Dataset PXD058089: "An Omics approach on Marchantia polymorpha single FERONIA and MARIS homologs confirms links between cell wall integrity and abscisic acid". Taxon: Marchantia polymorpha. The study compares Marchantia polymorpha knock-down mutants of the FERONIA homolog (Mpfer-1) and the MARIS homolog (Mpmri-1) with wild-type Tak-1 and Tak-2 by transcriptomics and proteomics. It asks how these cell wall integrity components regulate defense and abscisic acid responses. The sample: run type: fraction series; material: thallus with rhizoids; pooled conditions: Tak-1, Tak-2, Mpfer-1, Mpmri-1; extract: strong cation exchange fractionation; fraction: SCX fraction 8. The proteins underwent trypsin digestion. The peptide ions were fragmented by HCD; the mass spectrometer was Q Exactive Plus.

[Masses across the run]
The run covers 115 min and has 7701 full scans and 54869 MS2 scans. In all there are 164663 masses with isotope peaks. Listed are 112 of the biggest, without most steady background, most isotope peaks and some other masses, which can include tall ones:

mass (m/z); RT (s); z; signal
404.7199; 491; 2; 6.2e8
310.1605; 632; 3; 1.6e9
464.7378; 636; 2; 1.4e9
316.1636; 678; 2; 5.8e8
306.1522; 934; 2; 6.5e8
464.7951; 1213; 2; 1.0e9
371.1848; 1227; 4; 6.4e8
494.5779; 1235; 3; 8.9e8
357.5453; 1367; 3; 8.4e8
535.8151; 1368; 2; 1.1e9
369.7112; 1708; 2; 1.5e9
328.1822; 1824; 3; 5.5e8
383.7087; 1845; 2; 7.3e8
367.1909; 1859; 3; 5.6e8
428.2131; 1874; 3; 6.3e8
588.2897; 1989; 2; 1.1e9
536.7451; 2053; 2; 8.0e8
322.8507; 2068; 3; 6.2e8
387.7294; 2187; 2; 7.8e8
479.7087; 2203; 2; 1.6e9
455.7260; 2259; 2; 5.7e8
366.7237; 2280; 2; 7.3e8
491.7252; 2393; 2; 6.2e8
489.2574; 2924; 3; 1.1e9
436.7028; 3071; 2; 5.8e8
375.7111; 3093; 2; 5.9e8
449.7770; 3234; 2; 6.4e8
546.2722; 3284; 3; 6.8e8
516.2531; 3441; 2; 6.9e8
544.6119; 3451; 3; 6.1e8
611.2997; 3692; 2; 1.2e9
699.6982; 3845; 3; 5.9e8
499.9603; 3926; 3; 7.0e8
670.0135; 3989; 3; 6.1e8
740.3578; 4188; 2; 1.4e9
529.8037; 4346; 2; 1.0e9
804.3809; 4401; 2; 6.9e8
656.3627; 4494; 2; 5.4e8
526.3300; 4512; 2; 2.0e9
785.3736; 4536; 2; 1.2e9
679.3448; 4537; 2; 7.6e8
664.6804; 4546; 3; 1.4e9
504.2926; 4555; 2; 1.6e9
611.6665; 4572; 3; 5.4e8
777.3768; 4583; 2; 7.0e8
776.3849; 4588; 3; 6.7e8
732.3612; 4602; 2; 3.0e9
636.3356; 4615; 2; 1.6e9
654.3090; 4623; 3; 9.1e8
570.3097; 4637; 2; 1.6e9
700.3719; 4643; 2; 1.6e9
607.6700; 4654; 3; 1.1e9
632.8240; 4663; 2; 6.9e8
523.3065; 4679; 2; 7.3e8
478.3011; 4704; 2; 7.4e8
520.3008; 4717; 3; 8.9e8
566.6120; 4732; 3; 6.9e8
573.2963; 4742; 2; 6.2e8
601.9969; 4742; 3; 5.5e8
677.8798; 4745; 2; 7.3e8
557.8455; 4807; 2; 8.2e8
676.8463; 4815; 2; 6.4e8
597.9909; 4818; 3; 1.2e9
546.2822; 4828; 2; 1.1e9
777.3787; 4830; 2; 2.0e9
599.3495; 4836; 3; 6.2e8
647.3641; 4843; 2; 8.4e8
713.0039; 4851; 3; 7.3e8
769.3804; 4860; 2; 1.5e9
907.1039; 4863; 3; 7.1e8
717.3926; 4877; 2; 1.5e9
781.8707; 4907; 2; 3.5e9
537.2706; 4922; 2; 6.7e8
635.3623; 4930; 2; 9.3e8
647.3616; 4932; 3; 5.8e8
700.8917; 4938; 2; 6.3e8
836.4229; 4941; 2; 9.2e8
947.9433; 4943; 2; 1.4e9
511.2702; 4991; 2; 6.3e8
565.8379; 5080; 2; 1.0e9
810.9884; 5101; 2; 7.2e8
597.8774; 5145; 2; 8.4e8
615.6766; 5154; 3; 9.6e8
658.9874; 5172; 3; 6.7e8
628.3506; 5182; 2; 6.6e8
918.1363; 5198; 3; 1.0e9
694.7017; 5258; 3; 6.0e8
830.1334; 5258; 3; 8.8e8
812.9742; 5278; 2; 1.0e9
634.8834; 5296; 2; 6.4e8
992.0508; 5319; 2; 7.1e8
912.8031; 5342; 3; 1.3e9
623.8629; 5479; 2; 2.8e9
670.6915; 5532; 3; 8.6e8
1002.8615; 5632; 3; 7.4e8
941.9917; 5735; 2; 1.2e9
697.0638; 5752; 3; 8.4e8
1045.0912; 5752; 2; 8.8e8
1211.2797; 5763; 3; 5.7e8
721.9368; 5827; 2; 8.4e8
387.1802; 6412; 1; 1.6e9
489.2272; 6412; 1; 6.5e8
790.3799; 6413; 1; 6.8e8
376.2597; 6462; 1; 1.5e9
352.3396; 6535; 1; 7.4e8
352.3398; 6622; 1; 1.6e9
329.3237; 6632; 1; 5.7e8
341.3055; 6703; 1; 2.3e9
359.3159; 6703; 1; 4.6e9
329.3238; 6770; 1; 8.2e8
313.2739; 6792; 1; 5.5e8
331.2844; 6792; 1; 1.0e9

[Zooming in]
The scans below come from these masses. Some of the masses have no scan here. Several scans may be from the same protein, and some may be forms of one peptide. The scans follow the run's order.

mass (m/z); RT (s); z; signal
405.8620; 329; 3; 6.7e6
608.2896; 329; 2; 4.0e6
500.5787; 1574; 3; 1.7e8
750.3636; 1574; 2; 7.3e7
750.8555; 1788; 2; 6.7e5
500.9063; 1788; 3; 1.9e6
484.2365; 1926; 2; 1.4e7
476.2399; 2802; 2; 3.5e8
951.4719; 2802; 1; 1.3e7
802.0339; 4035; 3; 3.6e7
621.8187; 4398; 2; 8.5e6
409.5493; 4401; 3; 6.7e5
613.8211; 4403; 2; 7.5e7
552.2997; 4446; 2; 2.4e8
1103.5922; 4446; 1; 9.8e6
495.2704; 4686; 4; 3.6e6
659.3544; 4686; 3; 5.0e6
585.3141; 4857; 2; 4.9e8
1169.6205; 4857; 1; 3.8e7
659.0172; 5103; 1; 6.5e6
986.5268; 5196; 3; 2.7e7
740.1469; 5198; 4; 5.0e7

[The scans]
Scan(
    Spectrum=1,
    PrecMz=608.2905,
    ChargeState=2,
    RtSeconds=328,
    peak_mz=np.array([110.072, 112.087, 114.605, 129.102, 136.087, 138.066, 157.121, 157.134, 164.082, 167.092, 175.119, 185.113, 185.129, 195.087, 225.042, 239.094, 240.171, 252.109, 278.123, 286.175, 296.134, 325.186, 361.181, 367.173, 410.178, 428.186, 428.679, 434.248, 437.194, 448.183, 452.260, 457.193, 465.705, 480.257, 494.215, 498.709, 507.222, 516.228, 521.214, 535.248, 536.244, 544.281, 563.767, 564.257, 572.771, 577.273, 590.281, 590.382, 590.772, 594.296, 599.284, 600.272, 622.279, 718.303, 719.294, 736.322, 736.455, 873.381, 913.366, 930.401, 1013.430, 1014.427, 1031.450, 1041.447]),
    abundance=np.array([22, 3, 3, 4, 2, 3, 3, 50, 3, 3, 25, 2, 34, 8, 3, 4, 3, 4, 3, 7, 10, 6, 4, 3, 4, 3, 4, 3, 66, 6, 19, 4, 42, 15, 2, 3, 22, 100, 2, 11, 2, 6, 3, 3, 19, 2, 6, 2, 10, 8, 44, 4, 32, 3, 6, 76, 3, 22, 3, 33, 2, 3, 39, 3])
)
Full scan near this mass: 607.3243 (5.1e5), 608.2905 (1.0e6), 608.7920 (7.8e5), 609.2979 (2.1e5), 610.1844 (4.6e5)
Fragment assignments: 110.072 (imm. H) | 112.087 (imm. R-NH3) | 157.134 (a2) | 167.092 (int GH-CO) | 175.119 (y1) | 185.129 (b2) | 195.087 (int GH) | 252.109 (int HN) | 278.123 (int TGH-H2O) | 286.175 (b3) | 296.134 (int TGH) | 325.186 (b4-H2O) | 361.181 (y3) | 410.178 (int TGHN) | 428.186 (y8-H2O++) | 428.679 (y8-NH3++) | 437.194 (y8++) | 452.260 (a5) | 457.193 (y9-NH3++) | 465.705 (y9++) | 480.257 (b5) | 507.222 (y10-H2O++) | 516.228 (y10++) | 535.248 (y5) | 563.767 (y11-H2O++) | 564.257 (y11-NH3++) | 572.771 (y11++) | 577.273 (b6-NH3) | 594.296 (b6) | 599.284 (prec-H2O++) | 622.279 (y6) | 719.294 (y7-NH3) | 736.322 (y7) | 873.381 (y8) | 930.401 (y9) | 1013.430 (y10-H2O) | 1014.427 (y10-NH3) | 1031.450 (y10)
Possible identities:
#1 ALTGHNSSSGER: confident, 99%
From: Ricin B lectin domain-containing protein (AXG93_4079s1000, A0A176VUP4)

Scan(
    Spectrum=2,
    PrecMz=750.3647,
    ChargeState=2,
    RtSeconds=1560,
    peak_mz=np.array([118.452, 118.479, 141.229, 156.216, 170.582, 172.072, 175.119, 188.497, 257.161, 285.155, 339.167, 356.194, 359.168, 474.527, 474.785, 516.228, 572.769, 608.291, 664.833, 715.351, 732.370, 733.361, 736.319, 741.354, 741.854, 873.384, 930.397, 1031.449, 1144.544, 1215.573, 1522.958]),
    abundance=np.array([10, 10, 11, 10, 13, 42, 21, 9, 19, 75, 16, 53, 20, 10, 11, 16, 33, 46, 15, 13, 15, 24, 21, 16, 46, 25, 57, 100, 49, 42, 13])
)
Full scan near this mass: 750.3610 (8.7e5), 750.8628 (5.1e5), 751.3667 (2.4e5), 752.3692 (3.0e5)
Relative to scan 1, the neutral mass is about 284.15 Da heavier. Shared peaks include that scan's y1, y7, y8, y9, y10, y10++ and y11++.
Fragment assignments: 172.072 (b2) | 175.119 (y1) | 257.161 (a3) | 285.155 (b3) | 339.167 (b4-NH3) | 356.194 (b4) | 516.228 (y10++) | 572.769 (y11++) | 608.291 (y12++) | 664.833 (y13++) | 736.319 (y7) | 741.354 (prec-H2O++) | 741.854 (prec-NH3++) | 873.384 (y8) | 930.397 (y9) | 1031.449 (y10) | 1144.544 (y11) | 1215.573 (y12)
Possible identities:
#1 NGLALTGHNSSSGER: confident, 99%
From: Ricin B lectin domain-containing protein (AXG93_4079s1000, A0A176VUP4)

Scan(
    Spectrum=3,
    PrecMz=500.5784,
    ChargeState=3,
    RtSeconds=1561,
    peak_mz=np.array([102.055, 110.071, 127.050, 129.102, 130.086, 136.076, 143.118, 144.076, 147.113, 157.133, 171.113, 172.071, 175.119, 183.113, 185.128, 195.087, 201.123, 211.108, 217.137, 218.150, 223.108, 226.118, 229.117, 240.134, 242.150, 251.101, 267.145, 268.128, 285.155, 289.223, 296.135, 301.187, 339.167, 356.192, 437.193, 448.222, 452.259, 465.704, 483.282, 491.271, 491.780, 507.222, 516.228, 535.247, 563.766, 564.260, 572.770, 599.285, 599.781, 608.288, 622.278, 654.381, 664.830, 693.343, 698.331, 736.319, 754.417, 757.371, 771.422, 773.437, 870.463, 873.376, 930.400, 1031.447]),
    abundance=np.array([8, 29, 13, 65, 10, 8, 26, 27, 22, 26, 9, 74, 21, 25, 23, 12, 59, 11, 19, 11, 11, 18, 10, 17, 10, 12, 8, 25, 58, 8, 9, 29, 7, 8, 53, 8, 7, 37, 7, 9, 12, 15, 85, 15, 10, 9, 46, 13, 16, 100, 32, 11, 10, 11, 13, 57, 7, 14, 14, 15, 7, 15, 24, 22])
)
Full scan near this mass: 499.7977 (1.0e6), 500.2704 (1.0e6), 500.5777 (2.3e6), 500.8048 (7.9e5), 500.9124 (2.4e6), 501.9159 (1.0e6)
The same neutral mass as scan 2, in a different charge state and at about the same time. Shared peaks include scan 2's y7, y8, y9, y10, y10++, y11++, y12++ and y13++.
Fragment assignments: 102.055 (imm. E) | 110.071 (imm. H) | 143.118 (int GL-CO) | 144.076 (a2) | 157.133 (int LA-CO) | 171.113 (int GL) | 172.071 (b2) | 175.119 (y1) | 185.128 (int LA) | 195.087 (int GH) | 242.150 (int GLA) | 267.145 (b3-H2O) | 268.128 (y5++) | 285.155 (b3) | 296.135 (int TGH) | 339.167 (b4-NH3) | 356.192 (b4) | 437.193 (y8++) | 465.704 (y9++) | 507.222 (y10-H2O++) | 516.228 (y10++) | 535.247 (y5) | 563.766 (y11-H2O++) | 564.260 (y11-NH3++) | 572.770 (y11++) | 599.285 (y12-H2O++) | 599.781 (y12-H2O++ isotope) | 608.288 (y12++) | 622.278 (y6) | 664.830 (y13++) | 693.343 (y14++) | 736.319 (y7) | 873.376 (y8) | 930.400 (y9) | 1031.447 (y10)
Possible identities:
#1 NGLALTGHNSSSGER: confident, 99%
From: Ricin B lectin domain-containing protein (AXG93_4079s1000, A0A176VUP4)

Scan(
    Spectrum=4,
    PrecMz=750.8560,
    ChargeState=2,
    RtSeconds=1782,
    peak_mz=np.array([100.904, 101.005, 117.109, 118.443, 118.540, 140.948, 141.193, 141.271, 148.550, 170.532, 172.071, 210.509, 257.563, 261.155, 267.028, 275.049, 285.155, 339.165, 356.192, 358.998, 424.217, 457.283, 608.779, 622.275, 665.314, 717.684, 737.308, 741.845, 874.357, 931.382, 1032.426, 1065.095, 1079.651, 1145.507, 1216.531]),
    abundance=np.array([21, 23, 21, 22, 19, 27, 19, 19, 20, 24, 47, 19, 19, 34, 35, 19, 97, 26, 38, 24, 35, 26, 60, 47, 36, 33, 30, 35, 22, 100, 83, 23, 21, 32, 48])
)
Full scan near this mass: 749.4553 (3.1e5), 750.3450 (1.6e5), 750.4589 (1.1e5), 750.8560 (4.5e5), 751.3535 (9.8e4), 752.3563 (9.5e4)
Compared with scan 2, the neutral mass is about 0.98 Da heavier. Shared peaks include scan 2's b2, b3 and b4. Moved by the same mass: scan 2's y7 to 737.308, y8 to 874.357, y9 to 931.382, y10 to 1032.426, y11 to 1145.507.
Fragment assignments: 172.071 (b2) | 285.155 (b3) | 339.165 (b4-NH3) | 356.192 (b4) | 608.779 (y12++) | 622.275 (y6) | 665.314 (y13++) | 737.308 (y7) | 741.845 (prec-H2O++) | 874.357 (y8) | 931.382 (y9) | 1032.426 (y10) | 1145.507 (y11) | 1216.531 (y12)
Possible identities:
#1 NGLALTGHN(+0.98)SSSGER: confident, 99%
From: Ricin B lectin domain-containing protein (AXG93_4079s1000, A0A176VUP4)

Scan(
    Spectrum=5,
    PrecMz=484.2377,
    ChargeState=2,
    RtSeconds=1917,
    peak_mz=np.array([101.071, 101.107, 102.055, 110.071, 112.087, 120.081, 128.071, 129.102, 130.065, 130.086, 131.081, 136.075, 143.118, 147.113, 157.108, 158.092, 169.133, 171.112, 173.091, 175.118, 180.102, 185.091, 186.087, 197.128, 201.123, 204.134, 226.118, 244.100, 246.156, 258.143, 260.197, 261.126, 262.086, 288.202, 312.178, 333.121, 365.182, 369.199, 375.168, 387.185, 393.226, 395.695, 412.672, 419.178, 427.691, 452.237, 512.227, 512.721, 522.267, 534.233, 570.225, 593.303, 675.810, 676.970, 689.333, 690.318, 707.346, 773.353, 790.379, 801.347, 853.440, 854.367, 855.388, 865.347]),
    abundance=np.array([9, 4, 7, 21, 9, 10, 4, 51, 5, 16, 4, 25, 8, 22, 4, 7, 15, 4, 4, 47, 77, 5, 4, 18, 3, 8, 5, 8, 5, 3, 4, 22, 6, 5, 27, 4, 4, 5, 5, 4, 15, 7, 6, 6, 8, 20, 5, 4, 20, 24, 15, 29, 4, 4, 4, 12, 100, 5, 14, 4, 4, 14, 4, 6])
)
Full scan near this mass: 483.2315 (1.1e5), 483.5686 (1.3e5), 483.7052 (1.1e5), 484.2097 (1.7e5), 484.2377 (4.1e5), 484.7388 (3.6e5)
Fragment assignments: 102.055 (imm. E) | 112.087 (imm. R-NH3) | 120.081 (imm. F) | 157.108 (y1-H2O) | 158.092 (y1-NH3) | 175.118 (y1) | 197.128 (b2-CH4SO) | 246.156 (y2) | 261.126 (b2) | 333.121 (int M(+15.99)NA) | 375.168 (b3) | 393.226 (y3) | 395.695 (y7-CH4SO++) | 419.178 (y7-NH3++) | 427.691 (y7++) | 452.237 (prec-CH4SO++) | 522.267 (y4) | 593.303 (y5) | 689.333 (y6-H2O) | 690.318 (y6-NH3) | 707.346 (y6) | 790.379 (y7-CH4SO)
Possible identities:
#1 LM(+15.99)NAEFAR: confident, 99%
From: Ricin B lectin domain-containing protein (AXG93_4079s1000, A0A176VUP4)

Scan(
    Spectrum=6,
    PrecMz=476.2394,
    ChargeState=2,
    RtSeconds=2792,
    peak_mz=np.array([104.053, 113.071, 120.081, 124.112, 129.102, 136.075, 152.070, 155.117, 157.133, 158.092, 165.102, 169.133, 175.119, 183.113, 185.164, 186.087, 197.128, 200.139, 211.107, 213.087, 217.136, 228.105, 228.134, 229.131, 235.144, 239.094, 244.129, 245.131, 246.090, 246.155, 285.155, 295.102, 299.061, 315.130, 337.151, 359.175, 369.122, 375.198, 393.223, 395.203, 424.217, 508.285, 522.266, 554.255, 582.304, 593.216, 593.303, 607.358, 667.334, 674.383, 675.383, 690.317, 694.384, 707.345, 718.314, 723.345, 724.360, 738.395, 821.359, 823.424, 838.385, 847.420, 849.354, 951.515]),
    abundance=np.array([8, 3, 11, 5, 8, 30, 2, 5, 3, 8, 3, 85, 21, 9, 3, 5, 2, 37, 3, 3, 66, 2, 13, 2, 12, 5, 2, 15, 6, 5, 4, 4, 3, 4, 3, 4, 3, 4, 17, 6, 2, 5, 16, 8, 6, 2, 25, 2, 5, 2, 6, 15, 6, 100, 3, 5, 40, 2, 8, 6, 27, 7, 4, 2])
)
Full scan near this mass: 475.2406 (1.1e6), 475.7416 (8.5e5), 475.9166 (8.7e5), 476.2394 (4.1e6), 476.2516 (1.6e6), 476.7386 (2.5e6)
Relative to scan 5, the neutral mass is about 16.00 Da lighter. Shared peaks include scan 5's y1, y2, y3, y4, y5 and y6. Moved by the same mass: that scan's b2 to 245.131, b3 to 359.175.
Fragment assignments: 104.053 (imm. M) | 120.081 (imm. F) | 158.092 (y1-NH3) | 175.119 (y1) | 186.087 (int NA) | 217.136 (a2) | 229.131 (y2-NH3) | 245.131 (b2) | 246.090 (int MN) | 246.155 (y2) | 315.130 (int NAE) | 359.175 (b3) | 393.223 (y3) | 522.266 (y4) | 593.303 (y5) | 690.317 (y6-NH3) | 707.345 (y6) | 821.359 (y7-NH3) | 838.385 (y7)
Possible identities:
#1 LMNAEFAR: confident, 99%
From: Ricin B lectin domain-containing protein (AXG93_4079s1000, A0A176VUP4)

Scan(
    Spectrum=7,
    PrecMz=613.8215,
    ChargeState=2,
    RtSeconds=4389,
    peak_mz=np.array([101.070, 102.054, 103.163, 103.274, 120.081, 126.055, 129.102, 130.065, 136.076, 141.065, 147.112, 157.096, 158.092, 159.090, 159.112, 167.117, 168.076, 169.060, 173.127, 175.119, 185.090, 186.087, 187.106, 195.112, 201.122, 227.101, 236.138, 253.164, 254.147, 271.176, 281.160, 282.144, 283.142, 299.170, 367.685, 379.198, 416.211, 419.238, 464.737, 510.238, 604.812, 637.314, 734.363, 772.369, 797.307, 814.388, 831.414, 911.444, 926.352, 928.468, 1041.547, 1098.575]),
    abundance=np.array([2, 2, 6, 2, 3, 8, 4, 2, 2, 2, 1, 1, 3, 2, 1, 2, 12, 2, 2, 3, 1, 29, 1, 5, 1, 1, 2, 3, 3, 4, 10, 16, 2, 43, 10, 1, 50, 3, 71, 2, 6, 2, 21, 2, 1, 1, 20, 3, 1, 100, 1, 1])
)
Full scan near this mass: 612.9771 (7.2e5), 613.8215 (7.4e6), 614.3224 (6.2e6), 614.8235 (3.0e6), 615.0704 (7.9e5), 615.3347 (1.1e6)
Fragment assignments: 101.070 (a1) | 120.081 (imm. F) | 157.096 (int PS-CO) | 158.092 (a2) | 167.117 (int PP-CO) | 168.076 (b2-H2O) | 169.060 (b2-NH3) | 175.119 (y1) | 185.090 (int PS) | 186.087 (b2) | 195.112 (int PP) | 271.176 (a3) | 281.160 (b3-H2O) | 282.144 (b3-NH3) | 299.170 (b3) | 367.685 (y6++) | 379.198 (b4-NH3) | 416.211 (y7++) | 419.238 (y3) | 464.737 (y8++) | 510.238 (int PPPSM) | 604.812 (prec-H2O++) | 637.314 (y5) | 734.363 (y6) | 814.388 (y7-NH3) | 831.414 (y7) | 911.444 (y8-NH3) | 928.468 (y8) | 1041.547 (y9) | 1098.575 (y10)
Possible identities:
#1 QGIPPPSMPFR: confident, 99%
From: Ricin B lectin domain-containing protein (AXG93_4079s1000, A0A176VUP4)

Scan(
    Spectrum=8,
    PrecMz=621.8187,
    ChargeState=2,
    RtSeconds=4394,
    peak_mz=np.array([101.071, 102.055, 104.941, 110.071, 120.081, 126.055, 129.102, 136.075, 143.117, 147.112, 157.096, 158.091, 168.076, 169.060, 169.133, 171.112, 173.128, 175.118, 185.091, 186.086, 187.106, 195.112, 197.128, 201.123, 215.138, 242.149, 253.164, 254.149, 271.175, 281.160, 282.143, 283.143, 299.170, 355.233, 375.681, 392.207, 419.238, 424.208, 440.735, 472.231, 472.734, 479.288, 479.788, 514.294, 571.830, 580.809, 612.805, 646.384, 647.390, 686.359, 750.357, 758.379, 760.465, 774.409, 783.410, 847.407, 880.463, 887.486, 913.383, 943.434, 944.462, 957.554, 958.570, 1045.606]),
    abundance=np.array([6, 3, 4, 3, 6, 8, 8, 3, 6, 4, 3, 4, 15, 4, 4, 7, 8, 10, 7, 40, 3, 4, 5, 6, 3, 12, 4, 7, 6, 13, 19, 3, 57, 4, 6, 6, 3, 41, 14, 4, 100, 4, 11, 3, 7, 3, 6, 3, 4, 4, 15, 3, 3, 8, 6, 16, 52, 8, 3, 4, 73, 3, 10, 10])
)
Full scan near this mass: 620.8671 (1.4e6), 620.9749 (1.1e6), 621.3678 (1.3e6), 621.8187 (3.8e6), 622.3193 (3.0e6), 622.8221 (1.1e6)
Relative to scan 7, the neutral mass is about 15.99 Da heavier. Shared peaks include scan 7's b2, b3, y1 and y3. Shifted by that mass, divided by the ion's charge: that scan's y6 to 750.357, y6++ to 375.681, y7 to 847.407, y7++ to 424.208, y8 to 944.462.
Fragment assignments: 101.071 (a1) | 120.081 (imm. F) | 157.096 (int PS-CO) | 158.091 (a2) | 168.076 (b2-H2O) | 169.060 (b2-NH3) | 175.118 (y1) | 185.091 (int PS) | 186.086 (b2) | 195.112 (int PP) | 271.175 (a3) | 281.160 (b3-H2O) | 282.143 (b3-NH3) | 299.170 (b3) | 375.681 (y6++) | 392.207 (y7-CH4SO++) | 419.238 (y3) | 424.208 (y7++) | 440.735 (y8-CH4SO++) | 472.734 (y8++) | 612.805 (prec-H2O++) | 686.359 (y6-CH4SO) | 750.357 (y6) | 783.410 (y7-CH4SO) | 847.407 (y7) | 880.463 (y8-CH4SO) | 944.462 (y8)
Possible identities:
#1 QGIPPPSM(+15.99)PFR: confident, 99%
From: Ricin B lectin domain-containing protein (AXG93_4079s1000, A0A176VUP4)
Probably co-isolated: GLAILTQAAAAGGK, charge 2, m/z 621.37; its peaks: 147.112 (y1) | 171.112 (b2) | 242.149 (b3) | 355.233 (b4) | 774.409 (y9) | 887.486 (y10)

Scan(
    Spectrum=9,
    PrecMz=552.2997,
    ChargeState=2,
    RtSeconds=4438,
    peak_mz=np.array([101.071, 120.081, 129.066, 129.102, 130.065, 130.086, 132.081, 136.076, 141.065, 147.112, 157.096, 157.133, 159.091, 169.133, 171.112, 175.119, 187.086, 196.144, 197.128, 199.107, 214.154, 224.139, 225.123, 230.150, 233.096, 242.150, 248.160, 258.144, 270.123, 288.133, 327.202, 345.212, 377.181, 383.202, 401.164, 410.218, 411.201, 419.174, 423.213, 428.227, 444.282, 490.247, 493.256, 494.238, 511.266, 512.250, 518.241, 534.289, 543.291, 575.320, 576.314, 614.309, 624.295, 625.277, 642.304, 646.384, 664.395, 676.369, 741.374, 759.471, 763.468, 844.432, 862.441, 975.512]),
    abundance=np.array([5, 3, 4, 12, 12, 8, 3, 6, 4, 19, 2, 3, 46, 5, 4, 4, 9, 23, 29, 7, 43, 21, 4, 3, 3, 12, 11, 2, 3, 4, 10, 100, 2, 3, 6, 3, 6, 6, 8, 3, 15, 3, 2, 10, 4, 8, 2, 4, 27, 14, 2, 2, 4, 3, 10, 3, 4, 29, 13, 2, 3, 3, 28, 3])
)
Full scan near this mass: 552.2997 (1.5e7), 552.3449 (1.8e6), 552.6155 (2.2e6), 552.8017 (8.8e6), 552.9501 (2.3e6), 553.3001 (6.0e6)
Fragment assignments: 101.071 (a1) | 129.102 (y1-H2O) | 130.086 (y1-NH3) | 147.112 (y1) | 159.091 (imm. W) | 169.133 (int VP-CO) | 171.112 (int PT-CO) | 197.128 (int VP) | 199.107 (int PT) | 214.154 (a2) | 224.139 (b2-H2O) | 225.123 (b2-NH3) | 230.150 (y2-H2O) | 233.096 (int TM) | 242.150 (b2) | 248.160 (y2) | 270.123 (int WT-H2O) | 288.133 (int WT) | 327.202 (y3-H2O) | 345.212 (y3) | 401.164 (int WTM-H2O) | 410.218 (b3-H2O) | 411.201 (b3-NH3) | 419.174 (int WTM) | 423.213 (y7-NH3++) | 428.227 (b3) | 444.282 (y4) | 511.266 (b4-H2O) | 512.250 (b4-NH3) | 518.241 (int WTMV) | 543.291 (prec-H2O++) | 575.320 (y5) | 642.304 (b5-H2O) | 676.369 (y6) | 741.374 (b6-H2O) | 844.432 (y7-H2O) | 862.441 (y7)
Possible identities:
#1 QLWTMVPTK: confident, 99%
From: Ricin B lectin domain-containing protein (AXG93_4079s1000, A0A176VUP4)

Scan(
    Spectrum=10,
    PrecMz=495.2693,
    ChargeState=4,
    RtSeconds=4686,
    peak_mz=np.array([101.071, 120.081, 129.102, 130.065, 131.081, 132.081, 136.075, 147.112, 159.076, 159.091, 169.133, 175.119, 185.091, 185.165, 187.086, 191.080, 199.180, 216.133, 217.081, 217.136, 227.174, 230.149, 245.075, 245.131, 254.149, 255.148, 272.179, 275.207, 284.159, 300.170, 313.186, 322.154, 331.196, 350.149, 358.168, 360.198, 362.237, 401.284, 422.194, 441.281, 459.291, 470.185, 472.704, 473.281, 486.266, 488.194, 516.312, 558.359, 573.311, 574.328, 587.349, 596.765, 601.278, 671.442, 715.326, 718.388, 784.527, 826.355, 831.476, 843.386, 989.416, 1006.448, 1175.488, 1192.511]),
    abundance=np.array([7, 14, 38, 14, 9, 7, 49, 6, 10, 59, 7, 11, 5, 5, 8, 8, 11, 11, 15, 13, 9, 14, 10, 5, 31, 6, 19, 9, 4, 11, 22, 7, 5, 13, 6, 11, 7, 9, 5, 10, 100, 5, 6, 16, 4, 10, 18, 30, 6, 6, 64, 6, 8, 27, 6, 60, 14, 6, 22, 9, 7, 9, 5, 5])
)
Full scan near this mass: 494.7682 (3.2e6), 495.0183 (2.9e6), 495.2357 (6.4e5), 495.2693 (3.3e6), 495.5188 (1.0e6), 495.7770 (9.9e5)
Fragment assignments: 101.071 (imm. Q) | 129.102 (y1-H2O) | 136.075 (imm. Y) | 147.112 (y1) | 159.091 (imm. W) | 185.091 (int PS) | 187.086 (b3++) | 199.180 (int II-CO) | 216.133 (int SK) | 217.081 (a2) | 227.174 (int II) | 230.149 (y4++) | 245.075 (b2) | 275.207 (y2) | 284.159 (int VPS) | 300.170 (int WI) | 313.186 (int PSK) | 322.154 (int YW-CO) | 350.149 (int YW) | 358.168 (b6++) | 362.237 (y3) | 422.194 (b7++) | 441.281 (y4-H2O) | 459.291 (y4) | 470.185 (b4-H2O) | 488.194 (b4) | 558.359 (y5) | 596.765 (b9++) | 601.278 (b5) | 671.442 (y6) | 715.326 (b6) | 784.527 (y7) | 826.355 (b7-NH3) | 843.386 (b7) | 989.416 (b8-NH3) | 1006.448 (b8) | 1175.488 (b9-NH3) | 1192.511 (b9)
Possible identities:
#1 DEKDLNQYWIIVPSKK via the M+2 peak: confident, 99%
From: Ricin B lectin domain-containing protein (AXG93_4079s1000, A0A176VUP4)

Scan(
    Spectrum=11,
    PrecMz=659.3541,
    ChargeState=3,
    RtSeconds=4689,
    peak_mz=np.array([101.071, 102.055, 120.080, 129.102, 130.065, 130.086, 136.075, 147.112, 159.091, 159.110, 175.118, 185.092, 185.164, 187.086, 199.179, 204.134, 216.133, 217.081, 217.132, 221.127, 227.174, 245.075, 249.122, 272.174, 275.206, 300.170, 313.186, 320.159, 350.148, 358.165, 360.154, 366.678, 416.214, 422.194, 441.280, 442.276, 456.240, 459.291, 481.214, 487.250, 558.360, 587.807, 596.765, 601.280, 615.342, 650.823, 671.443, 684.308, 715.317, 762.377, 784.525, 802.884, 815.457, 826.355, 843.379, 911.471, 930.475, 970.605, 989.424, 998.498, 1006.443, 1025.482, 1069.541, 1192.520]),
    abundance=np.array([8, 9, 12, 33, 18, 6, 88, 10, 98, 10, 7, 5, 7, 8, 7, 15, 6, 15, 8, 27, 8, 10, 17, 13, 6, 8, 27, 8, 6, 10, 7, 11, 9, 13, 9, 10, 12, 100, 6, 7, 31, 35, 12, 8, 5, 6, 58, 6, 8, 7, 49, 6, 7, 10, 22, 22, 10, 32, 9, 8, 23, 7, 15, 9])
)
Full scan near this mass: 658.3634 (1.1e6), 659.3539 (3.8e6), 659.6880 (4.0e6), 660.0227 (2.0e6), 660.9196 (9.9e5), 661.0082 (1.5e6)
Fragment assignments: 101.071 (imm. Q) | 102.055 (imm. E) | 129.102 (y1-H2O) | 130.086 (y1-NH3) | 136.075 (imm. Y) | 147.112 (y1) | 159.091 (imm. W) | 185.092 (int PS) | 187.086 (b3++) | 199.179 (int II-CO) | 216.133 (int SK) | 217.081 (a2) | 227.174 (int II) | 245.075 (b2) | 272.174 (int WI-CO) | 275.206 (y2) | 300.170 (int WI) | 313.186 (int PSK) | 350.148 (int YW) | 358.165 (b6++) | 422.194 (b7++) | 441.280 (y4-H2O) | 459.291 (y4) | 558.360 (y5) | 596.765 (b9++) | 601.280 (b5) | 671.443 (y6) | 715.317 (b6) | 784.525 (y7) | 826.355 (b7-NH3) | 843.379 (b7) | 970.605 (y8) | 989.424 (b8-NH3) | 1006.443 (b8) | 1192.520 (b9)
Possible identities:
#1 DEKDLNQYWIIVPSKK: confident, 99%
From: Ricin B lectin domain-containing protein (AXG93_4079s1000, A0A176VUP4)

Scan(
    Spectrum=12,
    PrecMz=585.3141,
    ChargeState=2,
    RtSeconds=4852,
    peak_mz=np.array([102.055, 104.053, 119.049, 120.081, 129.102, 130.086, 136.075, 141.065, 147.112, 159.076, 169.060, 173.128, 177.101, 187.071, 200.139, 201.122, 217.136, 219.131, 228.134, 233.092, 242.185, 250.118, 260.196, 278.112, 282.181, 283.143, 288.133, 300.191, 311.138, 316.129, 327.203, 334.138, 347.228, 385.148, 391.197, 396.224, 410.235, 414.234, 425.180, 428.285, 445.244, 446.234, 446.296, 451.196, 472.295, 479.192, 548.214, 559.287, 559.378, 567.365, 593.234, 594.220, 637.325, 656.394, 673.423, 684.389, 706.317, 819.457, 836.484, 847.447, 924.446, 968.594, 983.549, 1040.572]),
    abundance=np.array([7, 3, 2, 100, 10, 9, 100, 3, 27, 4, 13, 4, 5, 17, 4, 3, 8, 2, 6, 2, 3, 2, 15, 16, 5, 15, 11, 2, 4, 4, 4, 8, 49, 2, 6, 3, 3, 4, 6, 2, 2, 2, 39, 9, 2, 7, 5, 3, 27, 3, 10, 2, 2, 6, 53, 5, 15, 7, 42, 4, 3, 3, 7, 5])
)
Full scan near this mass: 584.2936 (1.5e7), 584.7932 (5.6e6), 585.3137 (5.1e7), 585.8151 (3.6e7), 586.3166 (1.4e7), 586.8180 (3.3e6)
Fragment assignments: 102.055 (a1) | 120.081 (imm. F) | 129.102 (y1-H2O) | 130.086 (y1-NH3) | 136.075 (imm. Y) | 147.112 (y1) | 159.076 (a2) | 169.060 (b2-H2O) | 173.128 (int SL-CO) | 187.071 (b2) | 200.139 (int NI-CO) | 201.122 (int SL) | 228.134 (int NI) | 242.185 (y2-H2O) | 250.118 (int YN-CO) | 260.196 (y2) | 278.112 (int YN) | 282.181 (int IVS-H2O) | 283.143 (int FY-CO) | 300.191 (int IVS) | 311.138 (int FY) | 316.129 (b3-H2O) | 327.203 (int NIV) | 334.138 (b3) | 347.228 (y3) | 391.197 (int YNI) | 410.235 (y7-NH3++) | 414.234 (int NIVS) | 425.180 (int FYN) | 428.285 (y4-H2O) | 446.296 (y4) | 479.192 (b4-H2O) | 559.378 (y5) | 593.234 (b5-H2O) | 594.220 (b5-NH3) | 656.394 (y6-NH3) | 673.423 (y6) | 706.317 (b6-H2O) | 819.457 (y7-NH3) | 836.484 (y7) | 983.549 (y8) | 1040.572 (y9)
Possible identities:
#1 EGFYNIVSLK: confident, 99%
From: Ricin B lectin domain-containing protein (AXG93_4079s1000, A0A176VUP4)

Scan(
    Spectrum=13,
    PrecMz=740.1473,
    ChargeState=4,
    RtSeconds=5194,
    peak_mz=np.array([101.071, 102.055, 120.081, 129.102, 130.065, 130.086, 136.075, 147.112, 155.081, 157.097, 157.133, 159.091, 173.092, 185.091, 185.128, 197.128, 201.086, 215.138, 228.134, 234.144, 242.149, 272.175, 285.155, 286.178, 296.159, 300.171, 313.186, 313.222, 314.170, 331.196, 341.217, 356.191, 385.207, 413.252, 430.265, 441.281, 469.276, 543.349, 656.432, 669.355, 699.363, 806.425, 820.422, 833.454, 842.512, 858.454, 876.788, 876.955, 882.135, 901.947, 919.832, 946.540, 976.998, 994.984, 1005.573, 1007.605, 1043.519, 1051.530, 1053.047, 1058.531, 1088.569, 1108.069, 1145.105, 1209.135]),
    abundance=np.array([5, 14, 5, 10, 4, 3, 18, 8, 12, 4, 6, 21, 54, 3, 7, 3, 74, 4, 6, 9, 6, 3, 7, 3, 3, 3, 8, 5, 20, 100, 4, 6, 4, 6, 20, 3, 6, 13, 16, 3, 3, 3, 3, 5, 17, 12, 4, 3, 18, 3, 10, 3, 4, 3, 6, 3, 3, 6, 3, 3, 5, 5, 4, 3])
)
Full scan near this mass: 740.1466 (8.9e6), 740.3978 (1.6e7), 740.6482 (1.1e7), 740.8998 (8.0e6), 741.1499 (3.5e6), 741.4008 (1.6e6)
Fragment assignments: 101.071 (imm. Q) | 102.055 (imm. E) | 129.102 (y1-H2O) | 130.086 (y1-NH3) | 136.075 (imm. Y) | 147.112 (y1) | 157.097 (y3-H2O++) | 157.133 (int IA-CO) | 159.091 (imm. W) | 173.092 (a2) | 185.091 (int PS) | 185.128 (int IA) | 197.128 (int VP) | 201.086 (b2) | 228.134 (int VQ) | 234.144 (y2) | 242.149 (int QL) | 272.175 (y5++) | 285.155 (int GVQ) | 286.178 (a3) | 296.159 (b3-H2O) | 300.171 (int WI) | 313.186 (y3-H2O) | 314.170 (b3) | 331.196 (y3) | 341.217 (int VQL) | 356.191 (int LNQ) | 385.207 (b4) | 413.252 (int WII) | 430.265 (y4) | 543.349 (y5) | 656.432 (y6) | 669.355 (b7) | 806.425 (y20+++) | 842.512 (y7) | 858.454 (y22+++) | 882.135 (y23+++) | 919.832 (y24+++) | 976.998 (b18++) | 1005.573 (y8) | 1053.047 (y17++) | 1058.531 (b19++) | 1088.569 (y18++) | 1145.105 (y19++) | 1209.135 (y20++)
Possible identities:
#1 AEIAGVQLAEKDEKDLNQYWIIVPSK: confident, 99%
From: Ricin B lectin domain-containing protein (AXG93_4079s1000, A0A176VUP4)

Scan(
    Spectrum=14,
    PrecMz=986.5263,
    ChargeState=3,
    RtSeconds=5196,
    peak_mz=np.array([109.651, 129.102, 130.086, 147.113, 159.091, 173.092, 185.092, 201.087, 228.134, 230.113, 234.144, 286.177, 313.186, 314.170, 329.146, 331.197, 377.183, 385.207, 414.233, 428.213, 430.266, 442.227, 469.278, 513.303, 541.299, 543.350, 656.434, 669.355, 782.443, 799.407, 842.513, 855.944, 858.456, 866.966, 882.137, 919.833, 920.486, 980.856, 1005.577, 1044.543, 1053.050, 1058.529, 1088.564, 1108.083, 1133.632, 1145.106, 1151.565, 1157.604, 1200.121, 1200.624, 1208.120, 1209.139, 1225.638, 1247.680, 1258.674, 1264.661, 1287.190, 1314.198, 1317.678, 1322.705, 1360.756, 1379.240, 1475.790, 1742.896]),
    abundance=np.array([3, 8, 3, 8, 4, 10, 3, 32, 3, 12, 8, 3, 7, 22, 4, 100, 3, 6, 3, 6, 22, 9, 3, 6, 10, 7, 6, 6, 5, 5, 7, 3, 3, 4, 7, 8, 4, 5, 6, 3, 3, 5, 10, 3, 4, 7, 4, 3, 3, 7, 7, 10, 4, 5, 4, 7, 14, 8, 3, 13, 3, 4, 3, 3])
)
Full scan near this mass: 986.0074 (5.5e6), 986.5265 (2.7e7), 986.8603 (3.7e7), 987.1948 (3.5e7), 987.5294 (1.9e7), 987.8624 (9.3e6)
The same neutral mass as scan 13, in a different charge state and at about the same time. Shared peaks include scan 13's y7, y8, y17++, y18++, y19++, y20++, y23+++ and y24+++.
Fragment assignments: 129.102 (y1-H2O) | 130.086 (y1-NH3) | 147.113 (y1) | 159.091 (imm. W) | 173.092 (a2) | 185.092 (int PS) | 201.087 (b2) | 228.134 (int VQ) | 234.144 (y2) | 286.177 (a3) | 313.186 (y3-H2O) | 314.170 (b3) | 331.197 (y3) | 385.207 (b4) | 414.233 (a5) | 430.266 (y4) | 442.227 (b5) | 513.303 (a6) | 541.299 (b6) | 543.350 (y5) | 656.434 (y6) | 669.355 (b7) | 782.443 (b8) | 799.407 (b15++) | 842.513 (y7) | 855.944 (b16++) | 858.456 (y14-NH3++) | 866.966 (y14++) | 882.137 (y23+++) | 919.833 (y24+++) | 980.856 (prec-NH3+++) | 1005.577 (y8) | 1044.543 (y17-NH3++) | 1053.050 (y17++) | 1058.529 (b19++) | 1088.564 (y18++) | 1133.632 (y9) | 1145.106 (y19++) | 1151.565 (b20++) | 1200.121 (y20-H2O++) | 1200.624 (y20-NH3++) | 1208.120 (b21++) | 1209.139 (y20++) | 1225.638 (b12) | 1247.680 (y10) | 1258.674 (y21++) | 1264.661 (b22++) | 1287.190 (y22++) | 1314.198 (b23++) | 1322.705 (y23++) | 1360.756 (y11) | 1379.240 (y24++) | 1475.790 (y12)
Possible identities:
#1 AEIAGVQLAEKDEKDLNQYWIIVPSK: confident, 99%
From: Ricin B lectin domain-containing protein (AXG93_4079s1000, A0A176VUP4)

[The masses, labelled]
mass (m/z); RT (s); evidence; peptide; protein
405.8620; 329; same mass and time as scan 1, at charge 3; ALTGHNSSSGER; Ricin B lectin domain-containing protein (A0A176VUP4)
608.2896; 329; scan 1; ALTGHNSSSGER; Ricin B lectin domain-containing protein (A0A176VUP4)
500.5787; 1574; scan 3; NGLALTGHNSSSGER; Ricin B lectin domain-containing protein (A0A176VUP4)
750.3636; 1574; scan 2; NGLALTGHNSSSGER; Ricin B lectin domain-containing protein (A0A176VUP4)
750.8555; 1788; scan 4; NGLALTGHN(+0.98)SSSGER; Ricin B lectin domain-containing protein (A0A176VUP4)
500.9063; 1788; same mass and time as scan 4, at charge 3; NGLALTGHN(+0.98)SSSGER; Ricin B lectin domain-containing protein (A0A176VUP4)
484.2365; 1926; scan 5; LM(+15.99)NAEFAR; Ricin B lectin domain-containing protein (A0A176VUP4)
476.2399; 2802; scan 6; LMNAEFAR; Ricin B lectin domain-containing protein (A0A176VUP4)
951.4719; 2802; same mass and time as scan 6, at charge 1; LMNAEFAR; Ricin B lectin domain-containing protein (A0A176VUP4)
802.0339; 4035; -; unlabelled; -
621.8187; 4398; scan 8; QGIPPPSM(+15.99)PFR; Ricin B lectin domain-containing protein (A0A176VUP4)
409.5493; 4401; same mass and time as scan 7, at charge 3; QGIPPPSMPFR; Ricin B lectin domain-containing protein (A0A176VUP4)
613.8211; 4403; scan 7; QGIPPPSMPFR; Ricin B lectin domain-containing protein (A0A176VUP4)
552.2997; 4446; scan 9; QLWTMVPTK; Ricin B lectin domain-containing protein (A0A176VUP4)
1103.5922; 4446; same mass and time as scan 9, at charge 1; QLWTMVPTK; Ricin B lectin domain-containing protein (A0A176VUP4)
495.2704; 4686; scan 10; DEKDLNQYWIIVPSKK via the M+2 peak; Ricin B lectin domain-containing protein (A0A176VUP4)
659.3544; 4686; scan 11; DEKDLNQYWIIVPSKK; Ricin B lectin domain-containing protein (A0A176VUP4)
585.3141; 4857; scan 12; EGFYNIVSLK; Ricin B lectin domain-containing protein (A0A176VUP4)
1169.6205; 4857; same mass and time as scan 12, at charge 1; EGFYNIVSLK; Ricin B lectin domain-containing protein (A0A176VUP4)
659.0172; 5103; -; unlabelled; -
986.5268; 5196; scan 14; AEIAGVQLAEKDEKDLNQYWIIVPSK; Ricin B lectin domain-containing protein (A0A176VUP4)
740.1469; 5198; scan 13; AEIAGVQLAEKDEKDLNQYWIIVPSK; Ricin B lectin domain-containing protein (A0A176VUP4)

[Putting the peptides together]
- Scans 1, 2, 3, 4, 5, 6, 7, 8, 9, 10, 11, 12, 13 and 14: 8 peptides of Ricin B lectin domain-containing protein (AXG93_4079s1000, A0A176VUP4). These scans cover residues 94-101, 136-160, 174-182, 237-247 and 311-337 of its 393 residues.